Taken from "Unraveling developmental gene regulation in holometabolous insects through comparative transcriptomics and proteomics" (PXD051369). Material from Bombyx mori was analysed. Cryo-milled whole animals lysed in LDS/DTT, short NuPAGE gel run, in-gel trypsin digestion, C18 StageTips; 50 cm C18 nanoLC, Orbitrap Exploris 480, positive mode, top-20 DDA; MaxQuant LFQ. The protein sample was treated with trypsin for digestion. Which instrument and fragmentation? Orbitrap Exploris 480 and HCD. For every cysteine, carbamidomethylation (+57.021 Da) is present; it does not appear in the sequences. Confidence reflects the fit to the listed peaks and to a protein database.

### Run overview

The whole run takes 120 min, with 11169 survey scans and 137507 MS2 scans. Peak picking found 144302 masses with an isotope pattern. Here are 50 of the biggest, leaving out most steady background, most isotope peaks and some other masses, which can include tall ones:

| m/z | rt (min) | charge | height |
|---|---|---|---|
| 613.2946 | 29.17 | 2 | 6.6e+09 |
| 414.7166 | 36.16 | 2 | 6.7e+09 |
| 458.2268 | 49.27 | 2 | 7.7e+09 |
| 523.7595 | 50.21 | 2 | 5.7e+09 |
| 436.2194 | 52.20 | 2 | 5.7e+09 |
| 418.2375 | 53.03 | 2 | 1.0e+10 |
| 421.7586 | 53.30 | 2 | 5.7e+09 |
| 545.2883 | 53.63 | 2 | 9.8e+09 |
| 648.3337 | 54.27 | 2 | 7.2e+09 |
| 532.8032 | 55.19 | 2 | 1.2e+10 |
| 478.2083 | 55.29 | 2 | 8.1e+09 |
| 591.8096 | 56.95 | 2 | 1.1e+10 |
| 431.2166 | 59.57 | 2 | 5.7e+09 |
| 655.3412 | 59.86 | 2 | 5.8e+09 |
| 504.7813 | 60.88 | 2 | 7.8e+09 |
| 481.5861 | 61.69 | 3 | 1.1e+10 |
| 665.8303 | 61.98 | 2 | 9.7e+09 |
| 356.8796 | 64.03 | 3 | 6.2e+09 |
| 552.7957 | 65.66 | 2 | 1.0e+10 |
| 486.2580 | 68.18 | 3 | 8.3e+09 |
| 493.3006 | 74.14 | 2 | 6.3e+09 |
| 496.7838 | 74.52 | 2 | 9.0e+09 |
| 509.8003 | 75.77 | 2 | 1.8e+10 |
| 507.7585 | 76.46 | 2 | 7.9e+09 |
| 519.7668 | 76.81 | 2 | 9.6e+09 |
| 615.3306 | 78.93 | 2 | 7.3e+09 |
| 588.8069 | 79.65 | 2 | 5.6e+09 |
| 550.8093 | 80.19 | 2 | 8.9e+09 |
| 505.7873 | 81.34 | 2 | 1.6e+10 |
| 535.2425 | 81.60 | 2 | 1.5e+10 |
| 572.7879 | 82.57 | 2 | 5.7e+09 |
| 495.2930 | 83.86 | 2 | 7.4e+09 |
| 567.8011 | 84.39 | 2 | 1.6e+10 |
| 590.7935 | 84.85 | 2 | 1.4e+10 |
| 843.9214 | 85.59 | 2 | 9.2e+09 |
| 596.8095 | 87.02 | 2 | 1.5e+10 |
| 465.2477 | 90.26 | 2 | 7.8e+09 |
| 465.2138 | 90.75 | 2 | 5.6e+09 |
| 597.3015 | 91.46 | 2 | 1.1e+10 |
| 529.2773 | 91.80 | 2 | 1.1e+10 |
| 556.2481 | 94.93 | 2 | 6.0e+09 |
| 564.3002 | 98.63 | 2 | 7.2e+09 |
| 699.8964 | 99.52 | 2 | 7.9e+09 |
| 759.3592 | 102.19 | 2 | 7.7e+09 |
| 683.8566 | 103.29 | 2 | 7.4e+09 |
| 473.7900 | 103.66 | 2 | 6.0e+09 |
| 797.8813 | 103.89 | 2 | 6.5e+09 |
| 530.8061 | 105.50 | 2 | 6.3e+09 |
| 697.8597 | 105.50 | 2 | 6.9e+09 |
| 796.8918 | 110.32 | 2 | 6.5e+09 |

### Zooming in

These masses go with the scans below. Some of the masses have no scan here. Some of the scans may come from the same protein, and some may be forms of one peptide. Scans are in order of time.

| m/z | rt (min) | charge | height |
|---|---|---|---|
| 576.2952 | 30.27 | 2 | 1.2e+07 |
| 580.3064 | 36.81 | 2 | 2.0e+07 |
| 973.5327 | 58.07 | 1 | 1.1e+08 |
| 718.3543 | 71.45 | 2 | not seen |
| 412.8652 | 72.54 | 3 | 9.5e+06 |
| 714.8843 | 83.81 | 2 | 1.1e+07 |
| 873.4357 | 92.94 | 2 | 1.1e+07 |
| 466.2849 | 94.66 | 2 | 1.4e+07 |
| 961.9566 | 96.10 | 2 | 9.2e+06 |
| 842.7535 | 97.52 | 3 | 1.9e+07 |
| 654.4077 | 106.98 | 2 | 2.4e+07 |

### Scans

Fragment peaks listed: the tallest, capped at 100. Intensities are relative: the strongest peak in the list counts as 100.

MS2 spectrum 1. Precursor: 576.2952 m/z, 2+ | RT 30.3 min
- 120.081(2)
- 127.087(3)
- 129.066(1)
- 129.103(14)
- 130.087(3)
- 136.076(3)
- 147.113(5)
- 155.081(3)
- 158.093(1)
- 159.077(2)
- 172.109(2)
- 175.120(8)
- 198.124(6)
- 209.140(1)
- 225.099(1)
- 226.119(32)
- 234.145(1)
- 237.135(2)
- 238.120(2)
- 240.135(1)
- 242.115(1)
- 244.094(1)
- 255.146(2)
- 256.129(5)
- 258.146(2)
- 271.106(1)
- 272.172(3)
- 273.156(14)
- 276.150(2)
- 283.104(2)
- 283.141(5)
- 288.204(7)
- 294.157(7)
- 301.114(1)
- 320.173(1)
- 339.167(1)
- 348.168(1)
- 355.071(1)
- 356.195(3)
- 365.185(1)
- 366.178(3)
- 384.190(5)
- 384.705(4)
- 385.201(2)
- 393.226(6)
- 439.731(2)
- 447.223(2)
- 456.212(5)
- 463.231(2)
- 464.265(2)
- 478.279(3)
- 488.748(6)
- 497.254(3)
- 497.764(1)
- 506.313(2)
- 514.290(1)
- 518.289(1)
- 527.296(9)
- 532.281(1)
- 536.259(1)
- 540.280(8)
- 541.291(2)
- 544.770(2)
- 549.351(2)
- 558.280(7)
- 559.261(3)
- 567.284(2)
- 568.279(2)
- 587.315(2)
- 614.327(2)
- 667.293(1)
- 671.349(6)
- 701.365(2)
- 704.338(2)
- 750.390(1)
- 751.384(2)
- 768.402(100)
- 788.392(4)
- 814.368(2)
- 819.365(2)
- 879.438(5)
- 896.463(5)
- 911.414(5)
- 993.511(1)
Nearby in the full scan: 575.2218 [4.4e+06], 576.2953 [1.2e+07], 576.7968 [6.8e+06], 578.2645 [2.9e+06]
Shortlist:
#1 TGPQPGSPSAPR	very strong
Protein: Hemolin (A0A8R2QVJ3)
Annotation: 768.40 -> y8; 226.12 -> internal-PQ; 527.30 -> y5; 175.12 -> y1; 671.35 -> y7; 198.12 -> internal-PQ-CO; 488.75 -> y10-NH3^2+; 879.44 -> y9-NH3; 896.46 -> y9; 256.13 -> b3; 283.14 -> internal-GPQ; 384.19 -> b4; 384.71 -> y8^2+; 356.20 -> a4; 272.17 -> y2; 366.18 -> b4-H2O; 497.25 -> y10^2+; 127.09 -> internal-GP-CO; 155.08 -> internal-GP; 751.38 -> y8-NH3; 255.15 -> y2-NH3; 463.23 -> b5-H2O; 238.12 -> b3-H2O; 614.33 -> y6; 159.08 -> b2; 439.73 -> y9-H2O^2+; 704.34 -> b8-H2O; 567.28 -> p-H2O^2+; 750.39 -> y8-H2O; 993.51 -> y10; 158.09 -> y1-NH3; 242.12 -> internal-PGS; 339.17 -> internal-PGSP

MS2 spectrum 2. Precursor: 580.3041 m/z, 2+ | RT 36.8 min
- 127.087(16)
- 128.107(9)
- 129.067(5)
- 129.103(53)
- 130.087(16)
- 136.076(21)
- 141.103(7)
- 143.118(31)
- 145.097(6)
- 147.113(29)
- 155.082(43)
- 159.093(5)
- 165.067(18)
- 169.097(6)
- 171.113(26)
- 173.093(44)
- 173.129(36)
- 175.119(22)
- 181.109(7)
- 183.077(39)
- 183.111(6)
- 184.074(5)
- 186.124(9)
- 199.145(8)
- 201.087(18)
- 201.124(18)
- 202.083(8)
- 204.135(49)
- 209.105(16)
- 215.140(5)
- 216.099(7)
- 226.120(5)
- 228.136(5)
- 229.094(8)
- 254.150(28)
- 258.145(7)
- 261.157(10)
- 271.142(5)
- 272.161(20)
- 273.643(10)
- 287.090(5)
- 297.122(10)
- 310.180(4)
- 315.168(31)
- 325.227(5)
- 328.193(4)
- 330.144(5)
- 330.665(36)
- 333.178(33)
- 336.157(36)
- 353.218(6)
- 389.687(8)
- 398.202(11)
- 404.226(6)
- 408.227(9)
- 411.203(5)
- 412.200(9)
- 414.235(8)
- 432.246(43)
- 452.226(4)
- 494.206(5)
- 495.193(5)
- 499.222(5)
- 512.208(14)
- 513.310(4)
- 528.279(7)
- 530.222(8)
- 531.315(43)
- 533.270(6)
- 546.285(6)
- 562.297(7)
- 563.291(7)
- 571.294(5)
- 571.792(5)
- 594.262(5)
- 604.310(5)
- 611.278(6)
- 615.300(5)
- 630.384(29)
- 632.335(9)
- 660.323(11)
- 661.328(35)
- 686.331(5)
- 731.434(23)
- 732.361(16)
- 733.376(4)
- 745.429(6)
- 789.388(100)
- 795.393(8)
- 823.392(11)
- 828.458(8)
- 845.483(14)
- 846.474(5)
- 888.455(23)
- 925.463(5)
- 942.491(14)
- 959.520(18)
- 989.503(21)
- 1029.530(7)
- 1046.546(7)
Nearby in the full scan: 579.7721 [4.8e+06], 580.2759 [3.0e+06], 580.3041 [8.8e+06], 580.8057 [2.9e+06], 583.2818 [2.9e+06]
Shortlist:
#1 AVTVGAGAESAAR	strong
Protein: Hemolin (A0A8R2QVJ3)
Annotation: 789.39 -> y9; 661.33 -> y7; 143.12 -> a2; 254.15 -> b3-H2O; 171.11 -> b2; 888.46 -> y10; 175.12 -> y1; 989.50 -> y11; 272.16 -> b3; 732.36 -> y8; 258.15 -> internal-TVG; 404.23 -> y4; 533.27 -> y5; 353.22 -> b4-H2O; 604.31 -> y6; 571.79 -> p-NH3^2+; 228.14 -> internal-VGA

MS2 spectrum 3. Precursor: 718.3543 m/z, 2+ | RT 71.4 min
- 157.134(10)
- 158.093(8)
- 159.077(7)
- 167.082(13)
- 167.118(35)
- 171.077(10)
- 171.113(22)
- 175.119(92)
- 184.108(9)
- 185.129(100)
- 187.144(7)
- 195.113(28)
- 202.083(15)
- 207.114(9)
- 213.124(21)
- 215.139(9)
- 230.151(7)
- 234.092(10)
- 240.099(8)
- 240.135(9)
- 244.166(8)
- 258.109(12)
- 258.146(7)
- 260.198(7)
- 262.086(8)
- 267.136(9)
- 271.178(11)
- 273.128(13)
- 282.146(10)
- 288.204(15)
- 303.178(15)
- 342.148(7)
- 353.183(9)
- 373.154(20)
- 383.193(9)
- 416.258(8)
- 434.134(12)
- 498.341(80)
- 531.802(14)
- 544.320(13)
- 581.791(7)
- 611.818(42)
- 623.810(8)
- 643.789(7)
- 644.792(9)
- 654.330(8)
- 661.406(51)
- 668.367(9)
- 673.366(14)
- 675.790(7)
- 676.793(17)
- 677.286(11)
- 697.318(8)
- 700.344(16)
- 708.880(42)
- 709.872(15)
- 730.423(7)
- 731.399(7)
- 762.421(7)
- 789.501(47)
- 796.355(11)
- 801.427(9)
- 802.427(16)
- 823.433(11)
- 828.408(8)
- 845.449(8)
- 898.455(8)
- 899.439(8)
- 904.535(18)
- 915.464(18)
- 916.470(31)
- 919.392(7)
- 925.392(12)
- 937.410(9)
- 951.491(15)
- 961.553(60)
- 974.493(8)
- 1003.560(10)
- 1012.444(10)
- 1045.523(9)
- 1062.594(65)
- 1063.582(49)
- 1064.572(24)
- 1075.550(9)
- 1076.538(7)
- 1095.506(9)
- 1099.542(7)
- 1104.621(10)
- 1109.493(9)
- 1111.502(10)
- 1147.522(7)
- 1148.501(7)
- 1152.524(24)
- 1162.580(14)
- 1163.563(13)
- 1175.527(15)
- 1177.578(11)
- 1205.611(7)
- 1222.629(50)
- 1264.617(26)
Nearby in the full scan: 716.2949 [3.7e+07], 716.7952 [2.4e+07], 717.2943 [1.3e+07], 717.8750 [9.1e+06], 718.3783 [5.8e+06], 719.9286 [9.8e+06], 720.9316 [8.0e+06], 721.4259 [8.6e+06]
Shortlist:
#1 LAVGGLEEEAEYR	strong
Protein: Hemolin (A0A8R2QVJ3)
Annotation: 185.13 -> b2; 175.12 -> y1; 167.12 -> b2-H2O; 1152.52 -> y10; 925.39 -> y7; 796.36 -> y6; 157.13 -> a2; 1095.51 -> y9; 158.09 -> y1-NH3; 898.46 -> b9

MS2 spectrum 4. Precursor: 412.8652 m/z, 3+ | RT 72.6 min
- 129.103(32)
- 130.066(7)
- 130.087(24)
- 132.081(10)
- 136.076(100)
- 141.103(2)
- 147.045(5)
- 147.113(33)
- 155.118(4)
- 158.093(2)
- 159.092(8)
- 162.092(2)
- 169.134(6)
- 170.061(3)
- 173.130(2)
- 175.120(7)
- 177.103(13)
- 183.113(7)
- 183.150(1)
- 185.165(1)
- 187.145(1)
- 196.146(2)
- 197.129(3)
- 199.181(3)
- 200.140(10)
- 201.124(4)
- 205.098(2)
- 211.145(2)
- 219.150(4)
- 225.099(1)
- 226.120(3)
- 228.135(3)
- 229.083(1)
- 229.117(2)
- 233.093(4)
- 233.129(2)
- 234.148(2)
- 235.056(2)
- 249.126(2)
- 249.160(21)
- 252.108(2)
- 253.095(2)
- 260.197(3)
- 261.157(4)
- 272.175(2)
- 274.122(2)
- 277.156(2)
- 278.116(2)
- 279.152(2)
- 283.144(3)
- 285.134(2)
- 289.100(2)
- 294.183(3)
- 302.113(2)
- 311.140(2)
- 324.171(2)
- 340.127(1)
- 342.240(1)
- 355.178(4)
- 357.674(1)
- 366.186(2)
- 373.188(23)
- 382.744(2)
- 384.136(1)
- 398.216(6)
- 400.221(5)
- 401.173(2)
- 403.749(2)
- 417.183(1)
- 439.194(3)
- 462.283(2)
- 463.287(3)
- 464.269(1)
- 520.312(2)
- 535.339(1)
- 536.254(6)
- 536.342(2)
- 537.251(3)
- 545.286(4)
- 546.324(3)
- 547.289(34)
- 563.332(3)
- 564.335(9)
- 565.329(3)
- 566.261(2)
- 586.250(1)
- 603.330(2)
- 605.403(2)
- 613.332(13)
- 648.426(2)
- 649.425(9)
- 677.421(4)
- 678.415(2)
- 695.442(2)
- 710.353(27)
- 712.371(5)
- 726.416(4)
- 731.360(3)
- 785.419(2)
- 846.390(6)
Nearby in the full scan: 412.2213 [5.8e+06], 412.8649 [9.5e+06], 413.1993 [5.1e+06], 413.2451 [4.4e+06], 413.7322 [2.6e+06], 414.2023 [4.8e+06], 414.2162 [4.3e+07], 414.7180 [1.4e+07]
Shortlist:
#1 YNIDWFHNK	very strong
Protein: Hemolin (A0A8R2QVJ3)
Annotation: 136.08 -> immonium Y; 147.11 -> y1; 129.10 -> y1-H2O; 130.09 -> y1-NH3; 373.19 -> b3-H2O; 159.09 -> immonium W; 846.39 -> y6; 398.22 -> y3; 545.29 -> y4; 261.16 -> y2; 731.36 -> y5; 366.19 -> y5^2+; 278.12 -> b2; 357.67 -> y5-NH3^2+

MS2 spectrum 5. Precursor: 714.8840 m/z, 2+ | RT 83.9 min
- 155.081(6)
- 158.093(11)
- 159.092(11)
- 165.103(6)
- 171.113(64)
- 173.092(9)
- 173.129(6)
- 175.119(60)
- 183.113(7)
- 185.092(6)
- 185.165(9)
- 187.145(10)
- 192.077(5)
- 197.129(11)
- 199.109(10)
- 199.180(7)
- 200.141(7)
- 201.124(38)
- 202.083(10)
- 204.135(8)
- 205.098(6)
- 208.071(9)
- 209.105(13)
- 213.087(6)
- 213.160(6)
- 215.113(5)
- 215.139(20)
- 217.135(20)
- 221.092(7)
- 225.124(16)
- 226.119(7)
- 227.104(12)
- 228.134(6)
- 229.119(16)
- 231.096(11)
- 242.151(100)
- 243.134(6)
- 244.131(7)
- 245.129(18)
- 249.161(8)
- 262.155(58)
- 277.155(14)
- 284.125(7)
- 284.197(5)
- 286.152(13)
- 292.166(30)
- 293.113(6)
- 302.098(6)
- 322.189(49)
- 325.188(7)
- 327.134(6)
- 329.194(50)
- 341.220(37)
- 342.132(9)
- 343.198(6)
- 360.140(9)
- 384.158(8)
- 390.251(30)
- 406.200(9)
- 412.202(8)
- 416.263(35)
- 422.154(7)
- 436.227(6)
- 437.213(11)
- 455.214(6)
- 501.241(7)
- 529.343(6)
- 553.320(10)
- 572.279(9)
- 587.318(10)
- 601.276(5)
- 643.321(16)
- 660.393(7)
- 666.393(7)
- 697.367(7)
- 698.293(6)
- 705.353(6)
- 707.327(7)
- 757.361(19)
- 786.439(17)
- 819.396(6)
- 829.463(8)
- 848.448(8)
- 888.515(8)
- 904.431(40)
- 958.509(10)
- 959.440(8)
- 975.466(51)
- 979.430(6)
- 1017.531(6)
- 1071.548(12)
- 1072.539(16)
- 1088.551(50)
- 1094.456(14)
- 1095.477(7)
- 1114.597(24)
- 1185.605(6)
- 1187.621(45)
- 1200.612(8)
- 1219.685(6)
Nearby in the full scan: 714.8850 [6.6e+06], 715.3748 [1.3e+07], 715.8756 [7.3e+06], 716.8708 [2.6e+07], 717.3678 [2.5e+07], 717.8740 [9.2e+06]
Shortlist:
#1 IQVLAFNAAGDGPR	very strong
Protein: Hemolin (A0A8R2QVJ3)
Annotation: 242.15 -> b2; 175.12 -> y1; 975.47 -> y10; 1088.55 -> y11; 329.19 -> y3; 1187.62 -> y12; 904.43 -> y9; 341.22 -> b3; 757.36 -> y8; 643.32 -> y7; 225.12 -> b2-NH3; 158.09 -> y1-NH3; 572.28 -> y6; 501.24 -> y5; 284.20 -> internal-VLA

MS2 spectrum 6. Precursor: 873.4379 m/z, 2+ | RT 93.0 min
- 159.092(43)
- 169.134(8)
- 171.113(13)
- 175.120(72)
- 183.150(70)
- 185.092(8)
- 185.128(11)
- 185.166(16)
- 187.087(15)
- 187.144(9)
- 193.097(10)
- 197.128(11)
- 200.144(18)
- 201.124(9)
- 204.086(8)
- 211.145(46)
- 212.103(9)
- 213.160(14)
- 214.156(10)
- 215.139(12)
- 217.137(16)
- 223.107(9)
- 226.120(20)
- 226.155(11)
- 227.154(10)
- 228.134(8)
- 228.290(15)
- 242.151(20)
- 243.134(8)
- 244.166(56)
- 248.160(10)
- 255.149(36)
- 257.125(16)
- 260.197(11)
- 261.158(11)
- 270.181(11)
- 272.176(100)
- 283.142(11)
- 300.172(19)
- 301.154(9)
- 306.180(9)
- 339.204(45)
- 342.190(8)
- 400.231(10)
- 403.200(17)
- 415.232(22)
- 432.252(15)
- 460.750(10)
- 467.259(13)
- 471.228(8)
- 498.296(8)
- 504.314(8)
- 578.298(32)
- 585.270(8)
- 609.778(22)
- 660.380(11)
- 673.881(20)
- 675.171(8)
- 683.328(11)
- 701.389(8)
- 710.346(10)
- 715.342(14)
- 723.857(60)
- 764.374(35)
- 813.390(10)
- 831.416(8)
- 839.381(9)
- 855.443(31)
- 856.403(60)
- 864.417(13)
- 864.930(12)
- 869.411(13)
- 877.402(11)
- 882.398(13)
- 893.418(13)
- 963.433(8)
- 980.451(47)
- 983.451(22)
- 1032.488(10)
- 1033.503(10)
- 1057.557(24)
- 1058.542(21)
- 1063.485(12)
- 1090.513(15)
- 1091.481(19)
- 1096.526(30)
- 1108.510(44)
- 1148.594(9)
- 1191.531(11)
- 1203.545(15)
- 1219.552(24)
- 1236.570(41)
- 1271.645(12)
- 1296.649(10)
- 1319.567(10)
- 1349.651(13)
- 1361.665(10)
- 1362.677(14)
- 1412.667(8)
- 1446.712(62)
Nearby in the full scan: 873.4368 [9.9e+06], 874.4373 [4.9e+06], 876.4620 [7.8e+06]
Shortlist:
#1 WIPLQQSEWYGNPK	very strong
Protein: Hemolin (A0A8R2QVJ3)
Annotation: 272.18 -> a2; 1446.71 -> y12; 723.86 -> y12^2+; 244.17 -> y2; 980.45 -> y8; 339.20 -> internal-PLQ; 1108.51 -> y9; 159.09 -> immonium W; 1236.57 -> y10; 764.37 -> y6; 578.30 -> y5; 1219.55 -> y10-NH3; 415.23 -> y4; 609.78 -> y10-H2O^2+; 1091.48 -> y9-NH3; 300.17 -> b2; 715.34 -> y12-NH3^2+; 893.42 -> y7; 1349.65 -> y11; 864.93 -> p-NH3^2+; 226.16 -> y2-H2O; 963.43 -> y8-NH3

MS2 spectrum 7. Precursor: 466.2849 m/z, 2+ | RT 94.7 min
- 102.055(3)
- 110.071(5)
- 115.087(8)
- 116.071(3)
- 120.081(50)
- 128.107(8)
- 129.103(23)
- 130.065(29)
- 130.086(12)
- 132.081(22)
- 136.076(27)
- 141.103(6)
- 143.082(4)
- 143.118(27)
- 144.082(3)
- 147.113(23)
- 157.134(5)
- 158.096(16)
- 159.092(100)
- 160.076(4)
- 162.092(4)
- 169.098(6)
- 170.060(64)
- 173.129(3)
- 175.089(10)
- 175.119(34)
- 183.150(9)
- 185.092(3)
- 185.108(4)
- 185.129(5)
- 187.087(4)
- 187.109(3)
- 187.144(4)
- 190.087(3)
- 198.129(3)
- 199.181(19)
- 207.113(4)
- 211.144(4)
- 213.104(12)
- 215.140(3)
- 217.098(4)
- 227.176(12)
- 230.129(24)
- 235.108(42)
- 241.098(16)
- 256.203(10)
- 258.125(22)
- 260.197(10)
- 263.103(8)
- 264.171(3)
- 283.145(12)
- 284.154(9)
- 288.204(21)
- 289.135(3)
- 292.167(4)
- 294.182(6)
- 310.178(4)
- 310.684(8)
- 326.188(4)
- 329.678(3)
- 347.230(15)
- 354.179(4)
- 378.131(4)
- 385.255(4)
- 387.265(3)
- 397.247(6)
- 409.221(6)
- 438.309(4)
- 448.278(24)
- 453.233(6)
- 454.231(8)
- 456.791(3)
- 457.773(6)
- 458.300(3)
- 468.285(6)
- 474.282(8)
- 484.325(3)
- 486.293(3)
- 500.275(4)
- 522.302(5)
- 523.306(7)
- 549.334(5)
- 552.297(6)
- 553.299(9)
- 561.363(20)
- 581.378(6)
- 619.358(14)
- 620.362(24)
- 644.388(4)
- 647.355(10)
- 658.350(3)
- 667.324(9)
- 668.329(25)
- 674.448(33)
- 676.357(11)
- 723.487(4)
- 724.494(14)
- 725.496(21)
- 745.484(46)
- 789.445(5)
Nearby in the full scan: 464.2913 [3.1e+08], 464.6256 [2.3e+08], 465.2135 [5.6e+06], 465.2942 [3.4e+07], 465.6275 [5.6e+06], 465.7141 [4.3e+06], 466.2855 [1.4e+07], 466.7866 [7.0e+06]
Shortlist:
#1 WALLTSLK	very strong
Protein: Hemolin (A0A8R2QVJ3)
Annotation: 159.09 -> immonium W; 745.48 -> y7; 674.45 -> y6; 448.28 -> y4; 230.13 -> a2; 147.11 -> y1; 129.10 -> y1-H2O; 258.13 -> b2; 561.36 -> y5; 347.23 -> y3; 130.09 -> y1-NH3; 260.20 -> y2; 457.77 -> p-NH3^2+

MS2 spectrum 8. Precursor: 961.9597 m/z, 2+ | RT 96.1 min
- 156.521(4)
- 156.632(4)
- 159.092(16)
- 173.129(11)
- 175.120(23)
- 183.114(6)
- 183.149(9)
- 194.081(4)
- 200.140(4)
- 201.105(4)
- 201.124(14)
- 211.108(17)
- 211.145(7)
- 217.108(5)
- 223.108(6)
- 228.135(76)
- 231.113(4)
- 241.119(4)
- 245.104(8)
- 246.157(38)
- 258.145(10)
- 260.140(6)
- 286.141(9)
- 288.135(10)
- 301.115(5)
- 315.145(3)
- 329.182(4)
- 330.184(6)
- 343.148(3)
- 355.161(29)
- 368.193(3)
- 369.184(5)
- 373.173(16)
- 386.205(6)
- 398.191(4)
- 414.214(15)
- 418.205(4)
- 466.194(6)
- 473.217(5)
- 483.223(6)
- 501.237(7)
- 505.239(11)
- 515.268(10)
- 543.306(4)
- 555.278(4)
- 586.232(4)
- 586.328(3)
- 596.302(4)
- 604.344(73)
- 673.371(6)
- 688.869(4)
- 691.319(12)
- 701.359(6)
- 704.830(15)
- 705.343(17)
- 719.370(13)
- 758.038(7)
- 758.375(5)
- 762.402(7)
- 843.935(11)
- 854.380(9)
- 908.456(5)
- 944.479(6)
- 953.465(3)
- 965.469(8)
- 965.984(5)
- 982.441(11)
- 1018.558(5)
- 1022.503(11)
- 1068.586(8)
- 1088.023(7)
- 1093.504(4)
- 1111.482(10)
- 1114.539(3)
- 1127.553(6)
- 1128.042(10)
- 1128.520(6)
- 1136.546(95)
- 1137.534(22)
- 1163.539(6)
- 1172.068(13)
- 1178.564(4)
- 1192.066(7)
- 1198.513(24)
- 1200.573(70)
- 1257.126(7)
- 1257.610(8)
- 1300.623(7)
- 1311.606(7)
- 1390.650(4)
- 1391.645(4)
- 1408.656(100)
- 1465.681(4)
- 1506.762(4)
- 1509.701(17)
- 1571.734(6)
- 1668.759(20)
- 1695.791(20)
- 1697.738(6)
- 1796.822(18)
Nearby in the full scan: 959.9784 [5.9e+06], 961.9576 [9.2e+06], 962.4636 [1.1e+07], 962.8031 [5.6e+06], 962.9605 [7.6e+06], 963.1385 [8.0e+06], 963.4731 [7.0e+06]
Shortlist:
#1 VQWTPLSEQYWSGDAR	very strong
Protein: Hemolin (A0A8R2QVJ3)
Annotation: 1408.66 -> y12; 228.14 -> b2; 246.16 -> y2; 1198.51 -> y10; 175.12 -> y1; 1695.79 -> y14; 211.11 -> b2-NH3; 1509.70 -> y13; 159.09 -> immonium W; 414.21 -> b3; 704.83 -> y12^2+; 691.32 -> y6; 505.24 -> y5; 982.44 -> y8; 1111.48 -> y9; 515.27 -> b4; 854.38 -> y7; 1311.61 -> y11; 1391.65 -> y12-H2O 13C; 1390.65 -> y12-H2O; 555.28 -> internal-PLSEQ; 200.14 -> a2; 418.21 -> y4

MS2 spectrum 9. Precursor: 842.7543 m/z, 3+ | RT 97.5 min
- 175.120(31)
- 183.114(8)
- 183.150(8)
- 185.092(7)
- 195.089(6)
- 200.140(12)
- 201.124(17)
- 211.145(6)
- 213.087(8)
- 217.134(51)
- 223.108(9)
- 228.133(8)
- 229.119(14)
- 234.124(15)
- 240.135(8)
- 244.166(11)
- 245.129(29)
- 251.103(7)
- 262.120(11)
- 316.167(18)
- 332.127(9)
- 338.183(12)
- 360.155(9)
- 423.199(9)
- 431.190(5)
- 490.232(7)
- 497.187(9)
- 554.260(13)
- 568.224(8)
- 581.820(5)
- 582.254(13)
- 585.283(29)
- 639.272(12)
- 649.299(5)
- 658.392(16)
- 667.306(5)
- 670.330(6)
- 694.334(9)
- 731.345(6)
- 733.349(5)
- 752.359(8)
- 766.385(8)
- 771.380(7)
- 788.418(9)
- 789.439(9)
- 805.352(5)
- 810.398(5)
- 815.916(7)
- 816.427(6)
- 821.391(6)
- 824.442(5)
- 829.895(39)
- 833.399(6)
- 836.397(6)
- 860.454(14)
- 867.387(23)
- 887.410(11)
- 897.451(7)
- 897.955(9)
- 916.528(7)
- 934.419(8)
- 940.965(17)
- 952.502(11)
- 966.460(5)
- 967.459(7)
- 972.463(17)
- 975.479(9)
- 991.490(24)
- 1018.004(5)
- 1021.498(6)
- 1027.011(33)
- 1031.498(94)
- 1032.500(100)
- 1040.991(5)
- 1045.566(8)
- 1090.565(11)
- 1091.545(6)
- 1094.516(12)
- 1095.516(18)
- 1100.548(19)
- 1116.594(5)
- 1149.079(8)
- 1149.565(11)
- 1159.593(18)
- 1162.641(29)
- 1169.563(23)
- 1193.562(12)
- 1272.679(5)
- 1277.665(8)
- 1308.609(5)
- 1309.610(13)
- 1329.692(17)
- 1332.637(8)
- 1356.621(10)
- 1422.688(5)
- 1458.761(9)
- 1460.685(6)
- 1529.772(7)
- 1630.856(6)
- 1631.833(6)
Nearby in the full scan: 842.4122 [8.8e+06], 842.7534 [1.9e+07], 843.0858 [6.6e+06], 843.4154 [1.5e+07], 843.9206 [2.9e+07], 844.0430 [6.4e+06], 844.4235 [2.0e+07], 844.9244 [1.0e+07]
Shortlist:
#1 IDPFATSYTAEGLKPYTGYQFR isolated at M+1	very strong
Protein: Hemolin (A0A8R2QVJ3)
Annotation: 1032.50 -> y8 13C; 1031.50 -> y8; 1027.01 -> y18^2+; 175.12 -> y1; 991.49 -> y17^2+; 1100.55 -> y19^2+; 316.17 -> internal-PFA; 1159.59 -> y9; 201.12 -> a2; 1329.69 -> y11; 940.97 -> y16^2+; 229.12 -> b2; 582.25 -> internal-PYTGY; 360.16 -> internal-DPF; 897.96 -> y15^2+ 13C; 1458.76 -> y12; 1149.08 -> y20^2+; 766.39 -> y20^3+; 1529.77 -> y13; 897.45 -> y15^2+; 771.38 -> y6; 815.92 -> y14^2+; 1091.55 -> y19-H2O^2+; 670.33 -> y5; 1018.00 -> y18-H2O^2+; 1272.68 -> y10; 667.31 -> internal-PFATSY

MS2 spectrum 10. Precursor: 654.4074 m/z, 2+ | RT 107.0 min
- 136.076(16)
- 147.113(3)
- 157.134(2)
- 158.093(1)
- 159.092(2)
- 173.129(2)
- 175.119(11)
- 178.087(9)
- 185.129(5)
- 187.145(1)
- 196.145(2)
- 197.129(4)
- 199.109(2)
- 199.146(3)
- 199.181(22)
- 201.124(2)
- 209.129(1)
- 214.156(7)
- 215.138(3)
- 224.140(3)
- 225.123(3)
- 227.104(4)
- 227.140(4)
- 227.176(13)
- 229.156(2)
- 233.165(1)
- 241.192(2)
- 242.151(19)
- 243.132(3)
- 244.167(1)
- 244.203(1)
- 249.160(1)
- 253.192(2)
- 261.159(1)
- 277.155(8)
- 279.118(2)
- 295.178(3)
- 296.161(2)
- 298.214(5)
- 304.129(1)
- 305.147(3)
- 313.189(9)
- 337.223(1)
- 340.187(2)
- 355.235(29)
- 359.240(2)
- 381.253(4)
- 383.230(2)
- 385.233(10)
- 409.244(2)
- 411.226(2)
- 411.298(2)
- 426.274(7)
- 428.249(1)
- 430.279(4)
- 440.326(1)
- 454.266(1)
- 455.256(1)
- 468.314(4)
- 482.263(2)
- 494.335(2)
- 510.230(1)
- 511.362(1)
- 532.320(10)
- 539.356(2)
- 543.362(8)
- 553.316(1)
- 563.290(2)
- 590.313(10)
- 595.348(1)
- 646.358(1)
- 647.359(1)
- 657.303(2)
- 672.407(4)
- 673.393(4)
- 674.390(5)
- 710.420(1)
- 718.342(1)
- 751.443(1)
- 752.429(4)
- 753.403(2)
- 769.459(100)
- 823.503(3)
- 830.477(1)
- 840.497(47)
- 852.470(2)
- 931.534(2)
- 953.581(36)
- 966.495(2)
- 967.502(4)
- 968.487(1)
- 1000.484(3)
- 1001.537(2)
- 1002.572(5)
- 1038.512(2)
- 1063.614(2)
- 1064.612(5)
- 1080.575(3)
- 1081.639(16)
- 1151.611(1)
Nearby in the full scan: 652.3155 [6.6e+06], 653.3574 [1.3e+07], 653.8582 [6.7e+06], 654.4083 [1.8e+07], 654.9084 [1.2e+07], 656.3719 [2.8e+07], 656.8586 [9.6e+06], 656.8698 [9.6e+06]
Shortlist:
#1 LLQLAPELAALR	very strong
Protein: Hemolin (A0A8R2QVJ3)
Annotation: 769.46 -> y7; 840.50 -> y8; 953.58 -> y9; 355.24 -> b3; 199.18 -> a2; 242.15 -> internal-LQ; 1081.64 -> y10; 227.18 -> b2; 175.12 -> y1; 385.23 -> y7^2+; 532.32 -> y10-H2O^2+; 313.19 -> internal-QLA; 543.36 -> y5; 214.16 -> internal-LQ-CO; 426.27 -> internal-LQLA; 1064.61 -> y10-NH3; 185.13 -> internal-LA; 752.43 -> y7-NH3; 227.10 -> internal-PE; 672.41 -> y6; 430.28 -> y4; 243.13 -> internal-EL; 215.14 -> internal-EL-CO; 225.12 -> internal-EL-H2O; 340.19 -> internal-PEL; 411.23 -> internal-LAPE; 359.24 -> y3; 482.26 -> internal-PELAA; 199.11 -> internal-PE-CO; 539.36 -> b5; 157.13 -> internal-LA-CO; 751.44 -> y7-H2O; 595.35 -> internal-PELAAL; 511.36 -> a5; 337.22 -> b3-H2O; 158.09 -> y1-NH3

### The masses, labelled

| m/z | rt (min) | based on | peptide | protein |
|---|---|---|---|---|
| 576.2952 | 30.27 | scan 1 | TGPQPGSPSAPR | Hemolin (A0A8R2QVJ3) |
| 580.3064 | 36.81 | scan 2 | AVTVGAGAESAAR | Hemolin (A0A8R2QVJ3) |
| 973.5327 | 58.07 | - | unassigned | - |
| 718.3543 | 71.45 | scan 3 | LAVGGLEEEAEYR | Hemolin (A0A8R2QVJ3) |
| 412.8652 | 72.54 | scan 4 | YNIDWFHNK | Hemolin (A0A8R2QVJ3) |
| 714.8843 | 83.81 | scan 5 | IQVLAFNAAGDGPR | Hemolin (A0A8R2QVJ3) |
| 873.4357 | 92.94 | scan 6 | WIPLQQSEWYGNPK | Hemolin (A0A8R2QVJ3) |
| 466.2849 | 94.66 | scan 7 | WALLTSLK | Hemolin (A0A8R2QVJ3) |
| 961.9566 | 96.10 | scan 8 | VQWTPLSEQYWSGDAR | Hemolin (A0A8R2QVJ3) |
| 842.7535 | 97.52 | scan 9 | IDPFATSYTAEGLKPYTGYQFR isolated at M+1 | Hemolin (A0A8R2QVJ3) |
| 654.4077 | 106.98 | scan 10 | LLQLAPELAALR | Hemolin (A0A8R2QVJ3) |

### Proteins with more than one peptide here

- Scans 1, 2, 3, 4, 5, 6, 7, 8, 9 and 10: 10 peptides of Hemolin (A0A8R2QVJ3). These scans cover residues 605-613, 735-742, 1206-1219, 1543-1564, 1609-1624, 1779-1792, 1864-1876, 1881-1893 and 1896-1919 of its 2214 residues.